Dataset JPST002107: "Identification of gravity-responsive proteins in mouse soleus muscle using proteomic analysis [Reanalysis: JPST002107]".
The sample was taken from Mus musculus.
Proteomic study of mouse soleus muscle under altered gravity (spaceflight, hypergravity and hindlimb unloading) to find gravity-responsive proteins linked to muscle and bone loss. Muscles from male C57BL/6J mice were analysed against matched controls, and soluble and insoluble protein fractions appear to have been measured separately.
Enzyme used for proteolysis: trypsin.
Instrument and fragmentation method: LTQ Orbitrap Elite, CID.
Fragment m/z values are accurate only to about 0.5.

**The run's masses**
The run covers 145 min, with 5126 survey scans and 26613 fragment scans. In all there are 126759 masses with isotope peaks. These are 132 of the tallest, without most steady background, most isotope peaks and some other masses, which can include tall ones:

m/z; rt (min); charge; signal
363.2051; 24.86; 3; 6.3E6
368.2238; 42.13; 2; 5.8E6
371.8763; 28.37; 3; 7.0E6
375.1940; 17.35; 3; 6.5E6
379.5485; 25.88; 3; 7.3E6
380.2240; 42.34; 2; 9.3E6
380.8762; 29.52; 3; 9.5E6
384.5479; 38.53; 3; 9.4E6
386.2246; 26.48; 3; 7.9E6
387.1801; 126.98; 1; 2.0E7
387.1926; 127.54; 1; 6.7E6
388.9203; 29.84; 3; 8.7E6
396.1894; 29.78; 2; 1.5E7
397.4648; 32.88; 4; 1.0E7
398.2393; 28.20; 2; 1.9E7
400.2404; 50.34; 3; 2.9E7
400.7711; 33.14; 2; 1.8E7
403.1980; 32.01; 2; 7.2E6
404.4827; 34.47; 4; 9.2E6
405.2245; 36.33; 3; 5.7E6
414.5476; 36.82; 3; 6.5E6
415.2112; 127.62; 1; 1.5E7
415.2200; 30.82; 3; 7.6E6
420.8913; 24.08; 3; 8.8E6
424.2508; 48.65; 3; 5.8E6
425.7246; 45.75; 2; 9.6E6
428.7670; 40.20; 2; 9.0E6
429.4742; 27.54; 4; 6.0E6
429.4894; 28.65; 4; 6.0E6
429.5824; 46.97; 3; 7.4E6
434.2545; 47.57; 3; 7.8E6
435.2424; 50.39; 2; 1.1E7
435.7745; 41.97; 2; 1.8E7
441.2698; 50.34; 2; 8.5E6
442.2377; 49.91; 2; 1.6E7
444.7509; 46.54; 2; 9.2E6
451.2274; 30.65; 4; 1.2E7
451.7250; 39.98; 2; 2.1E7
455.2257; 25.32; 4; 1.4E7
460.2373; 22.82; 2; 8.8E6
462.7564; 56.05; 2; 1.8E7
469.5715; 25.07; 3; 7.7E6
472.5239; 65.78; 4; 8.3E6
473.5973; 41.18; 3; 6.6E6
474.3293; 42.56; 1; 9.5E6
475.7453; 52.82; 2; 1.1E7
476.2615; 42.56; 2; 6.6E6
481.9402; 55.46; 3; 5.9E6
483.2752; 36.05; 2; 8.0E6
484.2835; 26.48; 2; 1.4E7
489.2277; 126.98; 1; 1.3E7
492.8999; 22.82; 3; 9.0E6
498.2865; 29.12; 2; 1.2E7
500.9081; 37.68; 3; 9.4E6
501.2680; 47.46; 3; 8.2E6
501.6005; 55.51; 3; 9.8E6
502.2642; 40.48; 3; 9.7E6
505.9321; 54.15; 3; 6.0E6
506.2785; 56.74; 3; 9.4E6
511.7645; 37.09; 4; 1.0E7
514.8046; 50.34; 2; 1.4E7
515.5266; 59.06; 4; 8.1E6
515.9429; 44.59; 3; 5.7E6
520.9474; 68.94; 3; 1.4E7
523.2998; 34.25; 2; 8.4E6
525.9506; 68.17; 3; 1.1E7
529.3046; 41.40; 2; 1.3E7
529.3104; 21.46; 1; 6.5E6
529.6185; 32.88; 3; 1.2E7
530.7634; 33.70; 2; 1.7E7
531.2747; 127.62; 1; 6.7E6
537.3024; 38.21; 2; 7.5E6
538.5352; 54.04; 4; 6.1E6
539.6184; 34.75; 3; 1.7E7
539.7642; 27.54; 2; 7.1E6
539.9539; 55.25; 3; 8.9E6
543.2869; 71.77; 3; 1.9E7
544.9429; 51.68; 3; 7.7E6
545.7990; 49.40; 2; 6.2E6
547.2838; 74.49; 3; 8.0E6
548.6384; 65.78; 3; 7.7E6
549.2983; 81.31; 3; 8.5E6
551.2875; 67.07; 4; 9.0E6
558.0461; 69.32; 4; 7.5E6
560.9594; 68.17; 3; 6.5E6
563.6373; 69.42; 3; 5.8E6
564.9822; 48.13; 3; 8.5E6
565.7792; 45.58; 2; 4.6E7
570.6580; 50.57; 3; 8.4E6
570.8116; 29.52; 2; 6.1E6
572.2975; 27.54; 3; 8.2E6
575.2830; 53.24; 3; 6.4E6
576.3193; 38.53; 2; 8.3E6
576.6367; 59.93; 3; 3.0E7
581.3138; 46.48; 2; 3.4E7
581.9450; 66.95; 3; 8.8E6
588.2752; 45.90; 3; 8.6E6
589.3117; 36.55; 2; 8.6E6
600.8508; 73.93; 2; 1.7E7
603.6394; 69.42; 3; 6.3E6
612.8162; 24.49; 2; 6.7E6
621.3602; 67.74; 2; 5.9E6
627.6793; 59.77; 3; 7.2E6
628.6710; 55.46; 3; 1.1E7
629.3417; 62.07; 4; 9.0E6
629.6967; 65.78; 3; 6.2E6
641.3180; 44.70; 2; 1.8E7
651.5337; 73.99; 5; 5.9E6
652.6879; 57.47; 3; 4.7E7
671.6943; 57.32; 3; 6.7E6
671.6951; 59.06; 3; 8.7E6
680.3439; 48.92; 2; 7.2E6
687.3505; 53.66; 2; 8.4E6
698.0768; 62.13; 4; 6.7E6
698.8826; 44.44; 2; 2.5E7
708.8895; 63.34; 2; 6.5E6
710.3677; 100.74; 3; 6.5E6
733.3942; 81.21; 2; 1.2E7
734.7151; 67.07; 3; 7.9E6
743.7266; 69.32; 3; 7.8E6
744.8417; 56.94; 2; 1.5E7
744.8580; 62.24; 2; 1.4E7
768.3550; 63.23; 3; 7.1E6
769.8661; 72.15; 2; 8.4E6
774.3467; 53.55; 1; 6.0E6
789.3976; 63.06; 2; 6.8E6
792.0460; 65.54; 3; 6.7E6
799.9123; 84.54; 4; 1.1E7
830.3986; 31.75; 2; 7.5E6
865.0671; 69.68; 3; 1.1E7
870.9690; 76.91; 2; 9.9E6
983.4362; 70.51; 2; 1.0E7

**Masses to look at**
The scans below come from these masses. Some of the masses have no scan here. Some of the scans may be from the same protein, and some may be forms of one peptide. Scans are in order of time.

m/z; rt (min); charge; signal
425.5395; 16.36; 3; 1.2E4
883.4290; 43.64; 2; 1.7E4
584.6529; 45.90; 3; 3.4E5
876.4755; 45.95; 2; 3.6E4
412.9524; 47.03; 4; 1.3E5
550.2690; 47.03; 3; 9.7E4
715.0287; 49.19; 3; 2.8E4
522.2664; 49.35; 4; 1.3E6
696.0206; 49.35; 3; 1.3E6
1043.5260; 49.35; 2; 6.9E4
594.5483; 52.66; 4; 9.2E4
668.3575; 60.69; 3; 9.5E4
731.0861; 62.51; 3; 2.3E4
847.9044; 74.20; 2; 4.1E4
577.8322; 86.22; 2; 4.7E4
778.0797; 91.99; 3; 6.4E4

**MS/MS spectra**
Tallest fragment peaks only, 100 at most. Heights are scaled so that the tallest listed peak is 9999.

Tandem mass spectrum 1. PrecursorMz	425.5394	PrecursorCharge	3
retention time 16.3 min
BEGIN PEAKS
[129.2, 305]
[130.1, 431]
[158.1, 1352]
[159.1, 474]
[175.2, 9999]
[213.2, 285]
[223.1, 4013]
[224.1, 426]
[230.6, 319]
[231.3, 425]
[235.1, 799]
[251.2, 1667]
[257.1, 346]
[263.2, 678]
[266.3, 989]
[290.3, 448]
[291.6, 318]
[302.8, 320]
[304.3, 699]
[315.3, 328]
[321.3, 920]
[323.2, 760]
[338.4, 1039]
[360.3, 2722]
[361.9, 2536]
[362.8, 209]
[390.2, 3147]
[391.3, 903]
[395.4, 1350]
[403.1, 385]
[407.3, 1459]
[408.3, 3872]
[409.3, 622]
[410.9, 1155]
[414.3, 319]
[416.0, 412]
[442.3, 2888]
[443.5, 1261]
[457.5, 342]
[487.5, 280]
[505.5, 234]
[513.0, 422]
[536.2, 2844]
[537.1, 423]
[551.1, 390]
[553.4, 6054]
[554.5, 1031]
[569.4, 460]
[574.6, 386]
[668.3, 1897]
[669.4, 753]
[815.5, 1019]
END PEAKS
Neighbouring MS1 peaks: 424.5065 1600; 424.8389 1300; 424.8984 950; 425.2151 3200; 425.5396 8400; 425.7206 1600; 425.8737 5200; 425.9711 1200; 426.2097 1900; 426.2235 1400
Fragment ions: 175.2 y(1) +R, 338.4 y(2) +Y, 553.4 y(4) +QS, 668.3 y(5) +D, 815.5 y(6) +F, 408.3 y(6)^2+, 505.5 y(7)^2+ +H(+57.02), 569.4 y(8)^2+ +K, 266.3 b(2) +HK, 304.3 b(4)^2+ +H(+57.02)F, 361.9 b(5)^2+ +D, 551.1 b(8)^2+ +QSY, 158.1 y(1)-17, 321.3 y(2)-17, 407.3 y(3)-18, 442.3 b(3)-18, 554.5 y(4) isotope, 669.4 y(5) isotope
Interpretation: HKH(+57.02)FDQSYR - very weak; alternatively HK(+57.02)HFDQSYR - very weak; alternatively (+57.02)-HKHFDQSYR - very weak; alternatively H(+57.02)KHFDQSYR - very weak
These differ only in where the modification sits.

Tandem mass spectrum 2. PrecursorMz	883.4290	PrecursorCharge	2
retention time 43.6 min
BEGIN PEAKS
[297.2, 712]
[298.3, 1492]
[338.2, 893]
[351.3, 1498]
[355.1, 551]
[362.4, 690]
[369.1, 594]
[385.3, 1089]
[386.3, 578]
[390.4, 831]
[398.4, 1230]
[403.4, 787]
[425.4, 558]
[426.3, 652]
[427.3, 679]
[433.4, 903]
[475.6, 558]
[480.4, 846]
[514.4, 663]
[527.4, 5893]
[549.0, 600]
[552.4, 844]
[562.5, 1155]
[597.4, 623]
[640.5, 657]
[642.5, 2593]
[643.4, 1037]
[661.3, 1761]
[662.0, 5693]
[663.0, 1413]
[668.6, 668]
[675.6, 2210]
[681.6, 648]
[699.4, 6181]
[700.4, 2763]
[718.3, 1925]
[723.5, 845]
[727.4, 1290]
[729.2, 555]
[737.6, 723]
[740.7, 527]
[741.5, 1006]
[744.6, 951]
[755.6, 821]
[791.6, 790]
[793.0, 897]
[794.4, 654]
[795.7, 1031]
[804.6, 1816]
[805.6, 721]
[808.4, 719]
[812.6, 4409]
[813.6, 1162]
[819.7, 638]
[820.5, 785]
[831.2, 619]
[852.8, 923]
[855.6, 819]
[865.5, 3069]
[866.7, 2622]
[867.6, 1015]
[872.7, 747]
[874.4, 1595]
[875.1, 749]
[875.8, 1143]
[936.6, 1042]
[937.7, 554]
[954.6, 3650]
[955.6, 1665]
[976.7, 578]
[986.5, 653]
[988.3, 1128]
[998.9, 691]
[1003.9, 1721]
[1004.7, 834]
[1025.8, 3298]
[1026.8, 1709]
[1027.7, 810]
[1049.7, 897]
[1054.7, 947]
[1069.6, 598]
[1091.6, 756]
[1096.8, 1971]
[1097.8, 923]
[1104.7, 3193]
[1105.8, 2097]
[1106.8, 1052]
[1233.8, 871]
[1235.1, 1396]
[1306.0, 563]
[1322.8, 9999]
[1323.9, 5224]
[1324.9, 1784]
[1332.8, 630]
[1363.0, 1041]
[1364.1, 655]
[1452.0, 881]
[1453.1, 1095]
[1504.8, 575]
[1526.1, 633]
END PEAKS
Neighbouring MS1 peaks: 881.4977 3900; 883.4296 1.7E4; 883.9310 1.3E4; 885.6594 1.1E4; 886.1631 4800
Fragment ions: 390.4 y(3) +QSR, 527.4 y(4) +H, 642.5 y(5) +D, 699.4 y(6) +G, 812.6 y(7) +L, 1025.8 y(10) +AAA, 1096.8 y(11) +A, 549.0 y(11)^2+, 1322.8 y(13) +PE, 662.0 y(13)^2+, 1452.0 y(14) +E, 819.7 y(16)^2+ +SV, 741.5 b(8), 1504.8 b(16), 681.6 y(6)-18, 297.2 b(4)-18, 426.3 b(5)-18, 723.5 b(8)-18, 1049.7 b(12)-18, 865.5 b(10)-18 or y(8)-18, 936.6 b(11)-18 or y(9)-18, 954.6 y(9) or b(11), 874.4 parent-18^2+, 643.4 y(5) isotope, 700.4 y(6) isotope, 813.6 y(7) isotope, 1026.8 y(10) isotope, 1097.8 y(11) isotope, 1323.9 y(13) isotope
Interpretation: GASVEPEAAAALGDHQSR - very strong

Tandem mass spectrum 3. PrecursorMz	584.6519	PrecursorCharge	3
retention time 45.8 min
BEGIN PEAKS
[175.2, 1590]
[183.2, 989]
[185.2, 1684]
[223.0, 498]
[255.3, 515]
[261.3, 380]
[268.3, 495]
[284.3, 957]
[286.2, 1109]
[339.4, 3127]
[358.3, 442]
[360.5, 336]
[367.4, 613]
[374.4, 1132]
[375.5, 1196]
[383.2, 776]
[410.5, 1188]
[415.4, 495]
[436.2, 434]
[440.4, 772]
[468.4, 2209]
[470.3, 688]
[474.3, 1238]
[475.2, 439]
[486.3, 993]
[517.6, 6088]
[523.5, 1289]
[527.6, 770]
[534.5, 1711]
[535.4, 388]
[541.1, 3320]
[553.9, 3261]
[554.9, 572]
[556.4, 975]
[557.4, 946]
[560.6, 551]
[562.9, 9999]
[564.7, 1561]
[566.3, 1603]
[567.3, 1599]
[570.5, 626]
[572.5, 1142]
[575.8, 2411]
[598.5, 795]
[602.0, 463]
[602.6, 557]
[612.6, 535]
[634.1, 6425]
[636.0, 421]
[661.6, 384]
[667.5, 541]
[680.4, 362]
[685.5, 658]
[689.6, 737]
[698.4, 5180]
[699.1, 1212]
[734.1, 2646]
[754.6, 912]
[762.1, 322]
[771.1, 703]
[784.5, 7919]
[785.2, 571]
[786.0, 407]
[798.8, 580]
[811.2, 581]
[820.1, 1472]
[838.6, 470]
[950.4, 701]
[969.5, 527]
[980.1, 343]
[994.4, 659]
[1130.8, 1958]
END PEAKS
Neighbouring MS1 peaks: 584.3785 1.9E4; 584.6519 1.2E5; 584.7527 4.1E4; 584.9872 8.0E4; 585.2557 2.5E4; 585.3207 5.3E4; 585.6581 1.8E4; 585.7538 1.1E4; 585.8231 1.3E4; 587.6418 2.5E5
Fragment ions: 175.2 y(1) +R, 375.5 y(3) +LS, 474.3 y(4) +V, 534.5 y(9)^2+, 598.5 y(10)^2+ +Q, 634.1 y(11)^2+ +A, 698.4 y(12)^2+ +E, 734.1 y(13)^2+ +A, 784.5 y(14)^2+ +T, 523.5 y(14)^3+, 820.1 y(15)^2+ +A, 185.2 b(2) +LA, 286.2 b(3) +T, 486.3 b(5) +AE, 685.5 b(7) +AQ, 575.8 b(11)^2+, 358.3 y(3)-17, 339.4 b(4)-18, 468.4 b(5)-18, 475.2 y(4) isotope
Interpretation: LATAEAQSLHQQVLSR - very strong

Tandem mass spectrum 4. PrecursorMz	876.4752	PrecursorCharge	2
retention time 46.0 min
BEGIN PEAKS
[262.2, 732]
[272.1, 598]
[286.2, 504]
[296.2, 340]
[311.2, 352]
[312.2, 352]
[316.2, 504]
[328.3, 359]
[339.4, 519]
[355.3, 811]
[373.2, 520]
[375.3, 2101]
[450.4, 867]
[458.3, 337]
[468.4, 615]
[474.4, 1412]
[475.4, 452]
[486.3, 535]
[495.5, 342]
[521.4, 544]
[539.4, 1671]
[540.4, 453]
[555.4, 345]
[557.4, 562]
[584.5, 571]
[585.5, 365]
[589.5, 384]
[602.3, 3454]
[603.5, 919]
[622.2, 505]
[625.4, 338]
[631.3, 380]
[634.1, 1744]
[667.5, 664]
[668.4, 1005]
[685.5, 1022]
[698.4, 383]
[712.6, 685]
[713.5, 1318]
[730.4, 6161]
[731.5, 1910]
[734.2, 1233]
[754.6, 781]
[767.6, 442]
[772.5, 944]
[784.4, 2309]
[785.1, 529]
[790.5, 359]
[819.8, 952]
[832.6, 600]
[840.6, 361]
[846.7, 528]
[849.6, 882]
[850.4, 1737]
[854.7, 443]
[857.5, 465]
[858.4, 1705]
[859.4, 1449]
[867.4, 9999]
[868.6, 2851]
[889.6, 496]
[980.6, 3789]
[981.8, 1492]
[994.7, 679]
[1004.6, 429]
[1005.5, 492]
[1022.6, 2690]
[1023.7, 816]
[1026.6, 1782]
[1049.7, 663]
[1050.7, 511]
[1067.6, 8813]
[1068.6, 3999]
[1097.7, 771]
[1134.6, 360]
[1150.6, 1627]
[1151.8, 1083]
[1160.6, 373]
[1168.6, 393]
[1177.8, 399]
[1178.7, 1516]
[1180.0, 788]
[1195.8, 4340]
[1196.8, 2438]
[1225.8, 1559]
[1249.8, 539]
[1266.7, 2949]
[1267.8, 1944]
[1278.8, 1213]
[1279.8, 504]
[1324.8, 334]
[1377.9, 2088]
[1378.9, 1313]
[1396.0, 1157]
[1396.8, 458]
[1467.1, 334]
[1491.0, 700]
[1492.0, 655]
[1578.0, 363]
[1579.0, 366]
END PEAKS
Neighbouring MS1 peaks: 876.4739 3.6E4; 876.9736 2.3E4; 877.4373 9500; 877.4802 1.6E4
The same neutral mass as scan 3, in a different charge state and at about the same time. Shared peaks include scan 3's b(5), b(7), y(3), y(4), y(11)^2+, y(12)^2+, y(13)^2+ and y(14)^2+.
Fragment ions: 262.2 y(2) +SR, 375.3 y(3) +L, 474.4 y(4) +V, 602.3 y(5) +Q, 730.4 y(6) +Q, 980.6 y(8) +LH, 1067.6 y(9) +S, 1195.8 y(10) +Q, 1266.7 y(11) +A, 634.1 y(11)^2+, 698.4 y(12)^2+ +E, 734.2 y(13)^2+ +A, 784.4 y(14)^2+ +T, 286.2 b(3) +LAT, 486.3 b(5) +AE, 557.4 b(6) +A, 685.5 b(7) +Q, 772.5 b(8) +S, 1022.6 b(10) +LH, 1150.6 b(11) +Q, 1278.8 b(12) +Q, 850.4 y(7)-17, 1178.7 y(10)-17, 468.4 b(5)-18, 539.4 b(6)-18, 667.5 b(7)-18, 668.4 b(7)-17, 1004.6 b(10)-18, 1005.5 b(10)-17, 458.3 a(5), 857.5 a(9), 475.4 y(4) isotope, 540.4 b(6)-18 isotope, 603.5 y(5) isotope, 731.5 y(6) isotope, 1023.7 b(10) isotope, 1068.6 y(9) isotope, 1151.8 b(11) isotope, 1196.8 y(10) isotope, 1267.8 y(11) isotope, 1279.8 b(12) isotope
Interpretation: LATAEAQSLHQQVLSR - very strong

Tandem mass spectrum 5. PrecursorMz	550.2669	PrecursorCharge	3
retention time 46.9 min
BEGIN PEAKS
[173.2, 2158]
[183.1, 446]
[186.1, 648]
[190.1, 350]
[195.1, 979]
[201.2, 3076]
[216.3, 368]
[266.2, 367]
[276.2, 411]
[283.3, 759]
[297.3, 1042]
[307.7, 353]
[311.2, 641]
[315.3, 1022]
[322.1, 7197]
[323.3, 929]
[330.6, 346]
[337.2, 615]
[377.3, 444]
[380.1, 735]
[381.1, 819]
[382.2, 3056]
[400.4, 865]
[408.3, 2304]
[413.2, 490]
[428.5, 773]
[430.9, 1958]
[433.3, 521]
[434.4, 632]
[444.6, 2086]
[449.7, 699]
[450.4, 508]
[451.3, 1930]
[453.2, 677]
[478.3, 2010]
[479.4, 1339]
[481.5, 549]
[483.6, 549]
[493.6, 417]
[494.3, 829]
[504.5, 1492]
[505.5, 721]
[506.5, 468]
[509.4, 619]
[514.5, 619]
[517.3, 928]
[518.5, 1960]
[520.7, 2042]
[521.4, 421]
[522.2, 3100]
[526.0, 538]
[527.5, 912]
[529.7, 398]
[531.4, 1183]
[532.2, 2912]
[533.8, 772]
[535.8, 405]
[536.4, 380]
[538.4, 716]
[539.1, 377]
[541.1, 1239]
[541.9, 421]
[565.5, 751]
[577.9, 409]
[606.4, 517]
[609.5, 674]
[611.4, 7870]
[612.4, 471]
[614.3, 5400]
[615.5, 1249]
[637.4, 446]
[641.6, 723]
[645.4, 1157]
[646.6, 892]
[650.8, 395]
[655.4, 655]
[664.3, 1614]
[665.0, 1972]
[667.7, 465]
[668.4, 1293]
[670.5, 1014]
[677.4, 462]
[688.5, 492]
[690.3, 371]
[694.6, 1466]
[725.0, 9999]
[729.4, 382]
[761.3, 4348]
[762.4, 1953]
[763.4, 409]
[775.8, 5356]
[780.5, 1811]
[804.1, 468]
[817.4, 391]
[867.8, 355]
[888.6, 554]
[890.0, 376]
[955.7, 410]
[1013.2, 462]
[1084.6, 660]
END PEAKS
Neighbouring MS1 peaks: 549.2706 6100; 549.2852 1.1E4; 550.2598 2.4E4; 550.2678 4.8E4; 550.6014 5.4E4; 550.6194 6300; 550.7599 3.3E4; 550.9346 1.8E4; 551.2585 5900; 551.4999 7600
Fragment ions: 322.1 y(2) +FR, 451.3 y(3) +E, 614.3 y(4) +Y, 761.3 y(5) +F, 381.1 y(5)^2+, 449.7 y(6)^2+ +H, 478.3 y(7)^2+ +G, 1084.6 y(8) +E, 611.4 y(9)^2+ +H, 408.3 y(9)^3+, 725.0 y(11)^2+ +NL, 775.8 y(12)^2+ +T, 517.3 y(12)^3+, 201.2 b(2) +VT, 315.3 b(3) +N, 565.5 b(5) +LH, 694.6 b(6) +E, 888.6 b(8) +GH, 444.6 b(8)^2+, 518.5 b(9)^2+ +F, 664.3 b(11)^2+ +YE, 433.3 y(3)-18, 183.1 b(2)-18, 173.2 a(2), 297.3 b(3)-18 or b(8)^3+, 400.4 b(10)^3+ or a(4), 615.5 y(4) isotope, 762.4 y(5) isotope
Interpretation: VTNLHEGHFYEFR - very strong

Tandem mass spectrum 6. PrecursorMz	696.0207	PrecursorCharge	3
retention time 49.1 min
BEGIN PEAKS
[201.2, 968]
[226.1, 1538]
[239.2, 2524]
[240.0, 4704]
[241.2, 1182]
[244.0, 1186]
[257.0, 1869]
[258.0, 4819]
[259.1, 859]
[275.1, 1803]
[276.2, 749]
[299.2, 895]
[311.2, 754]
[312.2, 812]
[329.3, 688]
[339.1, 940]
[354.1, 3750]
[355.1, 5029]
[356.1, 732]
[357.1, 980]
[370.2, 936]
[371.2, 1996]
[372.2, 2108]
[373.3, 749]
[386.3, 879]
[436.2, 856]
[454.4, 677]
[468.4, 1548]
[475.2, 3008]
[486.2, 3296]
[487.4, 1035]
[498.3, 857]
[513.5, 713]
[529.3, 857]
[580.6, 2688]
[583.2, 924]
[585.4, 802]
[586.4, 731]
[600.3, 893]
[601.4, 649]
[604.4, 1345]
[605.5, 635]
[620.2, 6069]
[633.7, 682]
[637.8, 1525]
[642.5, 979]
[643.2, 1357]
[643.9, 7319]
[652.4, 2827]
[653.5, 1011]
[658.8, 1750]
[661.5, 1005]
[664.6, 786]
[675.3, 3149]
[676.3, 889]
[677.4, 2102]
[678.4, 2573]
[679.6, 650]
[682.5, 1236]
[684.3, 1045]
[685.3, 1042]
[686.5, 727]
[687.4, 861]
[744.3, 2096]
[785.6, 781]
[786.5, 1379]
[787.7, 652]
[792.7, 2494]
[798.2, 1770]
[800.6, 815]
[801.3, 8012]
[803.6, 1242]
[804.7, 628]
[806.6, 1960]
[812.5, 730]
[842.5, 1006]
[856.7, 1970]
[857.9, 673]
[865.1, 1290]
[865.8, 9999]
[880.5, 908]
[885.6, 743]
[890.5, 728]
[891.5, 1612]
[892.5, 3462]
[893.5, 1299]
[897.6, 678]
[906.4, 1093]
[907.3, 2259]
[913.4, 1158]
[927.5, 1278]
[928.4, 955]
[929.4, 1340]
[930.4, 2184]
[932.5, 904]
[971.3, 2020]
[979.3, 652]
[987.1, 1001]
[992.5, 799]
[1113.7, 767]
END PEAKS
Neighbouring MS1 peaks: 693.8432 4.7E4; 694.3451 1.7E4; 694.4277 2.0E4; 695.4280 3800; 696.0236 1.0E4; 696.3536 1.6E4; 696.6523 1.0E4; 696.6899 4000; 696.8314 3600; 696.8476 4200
Fragment ions: 275.1 y(2) +QK, 475.2 y(4) +AE, 604.4 y(5) +E, 675.3 y(6) +A, 932.5 y(8) +EQ, 580.6 y(10)^2+ +RA, 637.8 y(11)^2+ +D, 801.3 y(14)^2+ +NVL, 865.8 y(15)^2+ +E, 929.4 y(16)^2+ +K, 620.2 y(16)^3+, 987.1 y(17)^2+ +D, 357.1 b(3) +LDK, 486.2 b(4) +E, 600.3 b(5) +N, 812.5 b(7) +VL, 927.5 b(8) +D, 642.5 b(11)^2+ +RAE, 806.6 b(14)^2+ +QAE, 906.4 b(16)^2+ +AE, 339.1 b(3)-18, 583.2 b(5)-17, 897.6 b(16)-18^2+, 201.2 a(2), 329.3 a(3), 487.4 b(4) isotope, 605.5 y(5) isotope, 676.3 y(6) isotope, 928.4 b(8) isotope
Interpretation: LDKENVLDRAEQAEAEQK - very strong

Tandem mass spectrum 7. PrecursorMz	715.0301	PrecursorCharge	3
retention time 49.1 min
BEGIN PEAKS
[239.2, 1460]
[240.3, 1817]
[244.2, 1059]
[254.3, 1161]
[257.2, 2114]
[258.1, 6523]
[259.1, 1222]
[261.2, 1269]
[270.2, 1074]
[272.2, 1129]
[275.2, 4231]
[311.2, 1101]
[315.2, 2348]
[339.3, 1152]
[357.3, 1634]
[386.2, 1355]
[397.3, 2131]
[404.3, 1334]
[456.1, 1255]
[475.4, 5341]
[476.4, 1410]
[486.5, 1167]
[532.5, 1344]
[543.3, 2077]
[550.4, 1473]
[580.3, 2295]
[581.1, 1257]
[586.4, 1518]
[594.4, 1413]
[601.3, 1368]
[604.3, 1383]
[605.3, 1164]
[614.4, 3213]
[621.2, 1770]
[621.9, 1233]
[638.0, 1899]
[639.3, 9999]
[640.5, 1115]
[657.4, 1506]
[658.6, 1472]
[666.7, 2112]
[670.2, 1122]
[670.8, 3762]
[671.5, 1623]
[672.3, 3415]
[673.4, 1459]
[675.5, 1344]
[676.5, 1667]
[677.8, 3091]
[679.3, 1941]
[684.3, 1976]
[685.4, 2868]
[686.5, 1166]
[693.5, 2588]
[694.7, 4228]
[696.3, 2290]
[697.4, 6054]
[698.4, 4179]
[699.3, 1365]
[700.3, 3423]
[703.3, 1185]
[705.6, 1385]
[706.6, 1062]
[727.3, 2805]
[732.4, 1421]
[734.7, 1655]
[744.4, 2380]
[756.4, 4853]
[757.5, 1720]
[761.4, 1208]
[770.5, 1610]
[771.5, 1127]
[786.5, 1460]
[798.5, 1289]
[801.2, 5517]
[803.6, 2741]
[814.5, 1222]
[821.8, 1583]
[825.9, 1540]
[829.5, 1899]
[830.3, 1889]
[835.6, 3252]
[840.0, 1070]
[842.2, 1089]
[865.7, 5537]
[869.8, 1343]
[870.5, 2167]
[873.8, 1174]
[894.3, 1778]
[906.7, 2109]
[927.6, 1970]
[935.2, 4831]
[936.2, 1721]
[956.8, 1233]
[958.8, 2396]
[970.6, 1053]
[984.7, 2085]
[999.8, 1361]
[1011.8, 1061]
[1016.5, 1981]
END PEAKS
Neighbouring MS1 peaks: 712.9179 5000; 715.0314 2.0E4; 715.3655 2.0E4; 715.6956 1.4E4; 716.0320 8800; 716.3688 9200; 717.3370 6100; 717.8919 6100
Relative to scan 6, this peptide measures about 57.03 Da heavier. Shared peaks include that scan's y(2), y(4), y(5), y(6), y(11)^2+, y(14)^2+ and y(15)^2+. Shifted by that mass, divided by the ion's charge: scan 6's b(4) to 543.3, b(8) to 984.7, b(11)^2+ to 670.8, b(16)^2+ to 935.2.
Fragment ions: 275.2 y(2) +QK, 404.3 y(3) +E, 475.4 y(4) +A, 604.3 y(5) +E, 675.5 y(6) +A, 803.6 y(7) +Q, 638.0 y(11)^2+, 694.7 y(12)^2+ +L, 801.2 y(14)^2+ +NV, 865.7 y(15)^2+ +E, 543.3 b(4), 756.4 b(6) +NV, 984.7 b(8) +LD, 670.8 b(11)^2+ +RAE, 770.5 b(13)^2+ +QA, 870.5 b(15)^2+ +EA, 935.2 b(16)^2+ +E, 639.3 b(5)-18, 258.1 a(2), 386.2 a(3) or y(3)-18, 657.4 b(5) or y(6)-18, 476.4 y(4) isotope, 640.5 b(5)-18 isotope, 757.5 b(6) isotope
Interpretation: (+57.02)-LDKENVLDRAEQAEAEQK - weak; alternatively LDKE(+57.02)NVLDRAEQAEAEQK - very weak; alternatively LDK(+57.02)ENVLDRAEQAEAEQK - very weak
These differ only in where the modification sits.

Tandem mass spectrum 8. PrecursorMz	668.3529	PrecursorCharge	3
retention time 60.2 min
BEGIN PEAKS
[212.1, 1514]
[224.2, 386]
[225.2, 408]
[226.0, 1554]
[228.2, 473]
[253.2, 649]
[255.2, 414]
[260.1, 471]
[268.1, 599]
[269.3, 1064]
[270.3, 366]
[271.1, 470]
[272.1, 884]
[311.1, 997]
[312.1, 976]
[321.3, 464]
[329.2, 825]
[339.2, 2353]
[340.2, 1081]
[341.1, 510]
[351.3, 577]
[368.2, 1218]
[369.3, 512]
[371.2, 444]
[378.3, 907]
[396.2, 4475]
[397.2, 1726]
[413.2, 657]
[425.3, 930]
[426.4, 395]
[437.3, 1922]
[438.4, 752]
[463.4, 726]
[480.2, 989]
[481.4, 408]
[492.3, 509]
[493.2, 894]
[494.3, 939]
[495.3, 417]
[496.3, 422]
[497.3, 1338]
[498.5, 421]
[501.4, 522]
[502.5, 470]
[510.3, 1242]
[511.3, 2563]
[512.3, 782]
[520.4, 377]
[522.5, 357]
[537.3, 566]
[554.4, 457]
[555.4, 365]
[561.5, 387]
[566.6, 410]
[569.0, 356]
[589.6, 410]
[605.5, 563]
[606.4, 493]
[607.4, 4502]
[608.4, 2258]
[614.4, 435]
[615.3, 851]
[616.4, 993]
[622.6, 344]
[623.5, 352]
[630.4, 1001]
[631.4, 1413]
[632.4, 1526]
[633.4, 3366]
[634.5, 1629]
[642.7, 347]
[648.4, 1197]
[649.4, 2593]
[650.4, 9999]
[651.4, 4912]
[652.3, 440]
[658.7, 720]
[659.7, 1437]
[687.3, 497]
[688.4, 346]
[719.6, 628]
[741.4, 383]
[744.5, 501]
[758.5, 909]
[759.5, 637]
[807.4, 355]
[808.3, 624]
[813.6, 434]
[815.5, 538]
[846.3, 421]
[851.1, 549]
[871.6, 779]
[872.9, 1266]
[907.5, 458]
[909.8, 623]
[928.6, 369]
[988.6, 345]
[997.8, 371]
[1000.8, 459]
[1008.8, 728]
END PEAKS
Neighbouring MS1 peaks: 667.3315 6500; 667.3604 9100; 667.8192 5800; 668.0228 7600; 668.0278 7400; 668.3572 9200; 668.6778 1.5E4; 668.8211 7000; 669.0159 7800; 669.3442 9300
Fragment ions: no assignments
Interpretation: unassigned

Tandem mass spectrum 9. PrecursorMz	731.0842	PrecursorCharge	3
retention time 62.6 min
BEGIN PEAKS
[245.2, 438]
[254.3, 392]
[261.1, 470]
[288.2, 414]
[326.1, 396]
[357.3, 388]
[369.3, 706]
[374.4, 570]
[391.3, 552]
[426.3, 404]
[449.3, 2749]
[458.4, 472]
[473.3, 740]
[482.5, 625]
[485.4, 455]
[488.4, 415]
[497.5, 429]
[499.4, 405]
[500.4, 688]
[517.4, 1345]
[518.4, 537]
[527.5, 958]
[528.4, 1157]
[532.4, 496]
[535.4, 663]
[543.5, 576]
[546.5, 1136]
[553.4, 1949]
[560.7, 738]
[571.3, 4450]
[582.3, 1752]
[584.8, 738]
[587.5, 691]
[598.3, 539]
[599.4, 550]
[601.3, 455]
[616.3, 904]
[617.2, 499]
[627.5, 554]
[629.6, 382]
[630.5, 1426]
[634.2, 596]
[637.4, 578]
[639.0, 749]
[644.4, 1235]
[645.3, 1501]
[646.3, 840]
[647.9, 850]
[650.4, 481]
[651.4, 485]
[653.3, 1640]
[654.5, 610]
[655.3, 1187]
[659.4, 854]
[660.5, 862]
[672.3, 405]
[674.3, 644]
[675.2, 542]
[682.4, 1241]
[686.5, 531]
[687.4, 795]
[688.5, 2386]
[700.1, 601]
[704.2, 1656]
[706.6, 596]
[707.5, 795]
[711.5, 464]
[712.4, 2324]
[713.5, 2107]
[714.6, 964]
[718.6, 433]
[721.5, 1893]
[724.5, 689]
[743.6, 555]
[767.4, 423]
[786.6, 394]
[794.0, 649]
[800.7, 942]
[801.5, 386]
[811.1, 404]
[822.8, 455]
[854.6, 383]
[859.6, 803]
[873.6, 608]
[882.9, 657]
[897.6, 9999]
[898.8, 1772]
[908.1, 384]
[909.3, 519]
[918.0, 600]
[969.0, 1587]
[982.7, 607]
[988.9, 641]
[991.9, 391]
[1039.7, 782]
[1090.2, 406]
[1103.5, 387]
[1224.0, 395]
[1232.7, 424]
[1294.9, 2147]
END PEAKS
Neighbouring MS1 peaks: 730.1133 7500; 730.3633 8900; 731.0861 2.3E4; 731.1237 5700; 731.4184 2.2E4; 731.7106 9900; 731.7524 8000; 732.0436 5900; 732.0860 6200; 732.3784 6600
Fragment ions: 517.4 y(5), 630.5 y(6) +L, 800.7 y(8) +AV, 897.6 y(9) +P, 634.2 y(13)^2+, 811.1 y(16)^2+ +PKE, 357.3 b(4), 458.4 b(5) +T, 571.3 b(6) +I, 1294.9 b(13), 647.9 b(13)^2+, 499.4 y(5)-18, 553.4 b(6)-18, 969.0 y(19)^2+ or y(10), 518.4 y(5) isotope, 801.5 y(8) isotope
Interpretation: APSTTIPKENLAAPAVLPVSSK - strong

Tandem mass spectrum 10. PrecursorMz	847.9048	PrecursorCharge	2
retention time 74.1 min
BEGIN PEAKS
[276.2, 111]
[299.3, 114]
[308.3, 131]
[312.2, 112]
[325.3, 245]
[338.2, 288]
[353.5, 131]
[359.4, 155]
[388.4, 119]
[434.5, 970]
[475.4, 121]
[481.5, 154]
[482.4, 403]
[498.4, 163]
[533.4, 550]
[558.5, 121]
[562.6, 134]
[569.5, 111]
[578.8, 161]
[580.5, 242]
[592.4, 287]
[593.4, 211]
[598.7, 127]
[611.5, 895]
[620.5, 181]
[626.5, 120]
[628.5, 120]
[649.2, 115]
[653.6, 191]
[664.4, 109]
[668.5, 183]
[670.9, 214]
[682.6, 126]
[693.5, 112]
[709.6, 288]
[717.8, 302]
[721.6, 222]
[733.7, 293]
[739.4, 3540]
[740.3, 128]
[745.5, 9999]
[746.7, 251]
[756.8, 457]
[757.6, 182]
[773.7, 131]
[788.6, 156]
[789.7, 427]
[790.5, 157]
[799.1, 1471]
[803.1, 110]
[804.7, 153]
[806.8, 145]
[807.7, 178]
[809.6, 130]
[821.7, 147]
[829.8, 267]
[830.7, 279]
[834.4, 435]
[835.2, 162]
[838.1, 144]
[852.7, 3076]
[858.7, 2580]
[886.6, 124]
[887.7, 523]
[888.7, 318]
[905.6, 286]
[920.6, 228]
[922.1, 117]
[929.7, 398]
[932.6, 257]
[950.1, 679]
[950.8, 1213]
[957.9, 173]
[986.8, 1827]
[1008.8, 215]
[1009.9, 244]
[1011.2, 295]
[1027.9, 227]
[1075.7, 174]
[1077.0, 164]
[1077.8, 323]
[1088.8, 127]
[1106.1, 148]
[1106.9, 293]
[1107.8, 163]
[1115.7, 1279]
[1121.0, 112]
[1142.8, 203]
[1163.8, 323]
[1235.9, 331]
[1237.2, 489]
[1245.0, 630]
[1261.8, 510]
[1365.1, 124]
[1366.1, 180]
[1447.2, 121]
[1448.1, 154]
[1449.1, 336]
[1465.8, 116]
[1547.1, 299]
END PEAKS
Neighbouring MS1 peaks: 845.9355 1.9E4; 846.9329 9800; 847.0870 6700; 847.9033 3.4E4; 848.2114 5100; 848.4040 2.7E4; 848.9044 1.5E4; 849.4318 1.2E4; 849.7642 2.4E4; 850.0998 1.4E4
Fragment ions: 434.5 y(4), 533.4 y(5) +V, 745.5 y(7) +PD, 858.7 y(8) +L, 929.7 y(9) +A, 986.8 y(10) +G, 1115.7 y(11) +E, 338.2 b(3) +GIS(+79.97), 580.5 b(5) +LE, 709.6 b(6) +E, 950.8 b(9) +GAL, 1261.8 b(12) +PDV, 353.5 b(4)-98, 482.4 b(5)-98, 611.5 b(6)-98, 668.5 b(7)-98, 739.4 b(8)-98, 852.7 b(9)-98, 932.6 b(9)-18, 1163.8 b(12)-98, 799.1 parent-98^2+, 740.3 b(8)-98 isotope, 746.7 y(7) isotope
Interpretation: GIS(+79.97)LEEGALPDVSATR - strong

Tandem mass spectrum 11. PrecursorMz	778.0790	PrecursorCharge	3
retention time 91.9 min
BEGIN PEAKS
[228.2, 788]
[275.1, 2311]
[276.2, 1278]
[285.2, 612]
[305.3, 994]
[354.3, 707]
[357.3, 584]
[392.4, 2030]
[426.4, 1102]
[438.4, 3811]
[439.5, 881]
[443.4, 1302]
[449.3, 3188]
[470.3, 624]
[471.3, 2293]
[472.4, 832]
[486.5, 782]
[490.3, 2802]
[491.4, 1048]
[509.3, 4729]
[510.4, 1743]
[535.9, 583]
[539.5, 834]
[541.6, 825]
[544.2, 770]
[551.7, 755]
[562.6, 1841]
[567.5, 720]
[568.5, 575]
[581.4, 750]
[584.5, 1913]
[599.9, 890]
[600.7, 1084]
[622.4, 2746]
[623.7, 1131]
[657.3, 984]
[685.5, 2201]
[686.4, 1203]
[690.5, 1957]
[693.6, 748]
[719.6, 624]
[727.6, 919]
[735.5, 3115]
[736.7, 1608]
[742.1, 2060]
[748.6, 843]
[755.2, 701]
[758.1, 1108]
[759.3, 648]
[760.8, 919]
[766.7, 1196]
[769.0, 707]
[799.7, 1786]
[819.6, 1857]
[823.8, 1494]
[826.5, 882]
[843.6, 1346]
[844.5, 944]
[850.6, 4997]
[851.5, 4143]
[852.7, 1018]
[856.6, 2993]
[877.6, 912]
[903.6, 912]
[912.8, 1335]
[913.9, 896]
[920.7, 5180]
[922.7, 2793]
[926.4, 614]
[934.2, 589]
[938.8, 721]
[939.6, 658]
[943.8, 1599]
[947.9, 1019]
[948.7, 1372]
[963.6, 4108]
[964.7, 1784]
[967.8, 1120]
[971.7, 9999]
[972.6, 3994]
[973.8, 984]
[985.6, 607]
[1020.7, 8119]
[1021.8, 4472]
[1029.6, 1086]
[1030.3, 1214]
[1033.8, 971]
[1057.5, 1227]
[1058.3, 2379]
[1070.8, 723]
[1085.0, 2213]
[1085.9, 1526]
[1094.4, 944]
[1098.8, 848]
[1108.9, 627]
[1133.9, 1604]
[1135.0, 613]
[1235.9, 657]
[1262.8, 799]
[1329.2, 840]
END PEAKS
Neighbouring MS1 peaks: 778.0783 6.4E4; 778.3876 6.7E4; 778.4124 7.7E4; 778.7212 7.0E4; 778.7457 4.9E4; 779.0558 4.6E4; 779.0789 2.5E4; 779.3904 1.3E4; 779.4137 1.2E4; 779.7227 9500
Fragment ions: 275.1 y(3) +GAK, 438.4 y(4) +Y, 509.3 y(5) +A, 622.4 y(6) +L, 735.5 y(7) +L, 850.6 y(8) +D, 963.6 y(9) +I, 1020.7 y(10) +G, 567.5 y(11)^2+ +L, 1262.8 y(12) +E, 490.3 b(5), 843.6 b(8) +PQQ, 971.7 b(9) +K, 486.5 b(9)^2+, 1070.8 b(10) +V, 535.9 b(10)^2+, 600.7 b(11)^2+ +E, 657.3 b(12)^2+ +L, 685.5 b(13)^2+ +G, 742.1 b(14)^2+ +I, 799.7 b(15)^2+ +D, 912.8 b(17)^2+ +LL, 947.9 b(18)^2+ +A, 357.3 b(4)-18, 826.5 b(8)-17, 1029.6 b(19)^2+ or y(19)^2+, 439.5 y(4) isotope, 491.4 b(5) isotope, 510.4 y(5) isotope, 736.7 y(7) isotope, 844.5 b(8) isotope, 964.7 y(9) isotope, 972.6 b(9) isotope, 1021.8 y(10) isotope
Interpretation: AM(+15.99)GVDPQQKVELGIDLLAYGAK - very strong

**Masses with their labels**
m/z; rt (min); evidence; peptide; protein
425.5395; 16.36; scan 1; HKH(+57.02)FDQSYR (only a guess); Myom2, if the peptide is right
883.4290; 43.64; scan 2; GASVEPEAAAALGDHQSR; Nrap
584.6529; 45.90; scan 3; LATAEAQSLHQQVLSR; Xirp1
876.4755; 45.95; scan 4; LATAEAQSLHQQVLSR; Xirp1
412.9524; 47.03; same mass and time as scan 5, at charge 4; VTNLHEGHFYEFR; Myom3
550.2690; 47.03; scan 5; VTNLHEGHFYEFR; Myom3
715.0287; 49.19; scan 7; (+57.02)-LDKENVLDRAEQAEAEQK (uncertain); Tpm3, if the peptide is right
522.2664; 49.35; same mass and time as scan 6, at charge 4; LDKENVLDRAEQAEAEQK; Tpm3
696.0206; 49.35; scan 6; LDKENVLDRAEQAEAEQK; Tpm3
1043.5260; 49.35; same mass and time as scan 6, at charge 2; LDKENVLDRAEQAEAEQK; Tpm3
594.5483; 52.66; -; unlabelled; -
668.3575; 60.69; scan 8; unlabelled; -
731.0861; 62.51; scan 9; APSTTIPKENLAAPAVLPVSSK; Naca
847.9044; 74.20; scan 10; GIS(+79.97)LEEGALPDVSATR; Xirp1
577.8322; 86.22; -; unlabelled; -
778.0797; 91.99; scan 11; AM(+15.99)GVDPQQKVELGIDLLAYGAK; Myoz1

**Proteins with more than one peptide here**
- Scans 3, 4 and 10: 2 peptides of Xin actin-binding repeat-containing protein 1 (Xirp1, O70373). These scans cover residues 293-308 and 1064-1079 of its 1129 residues.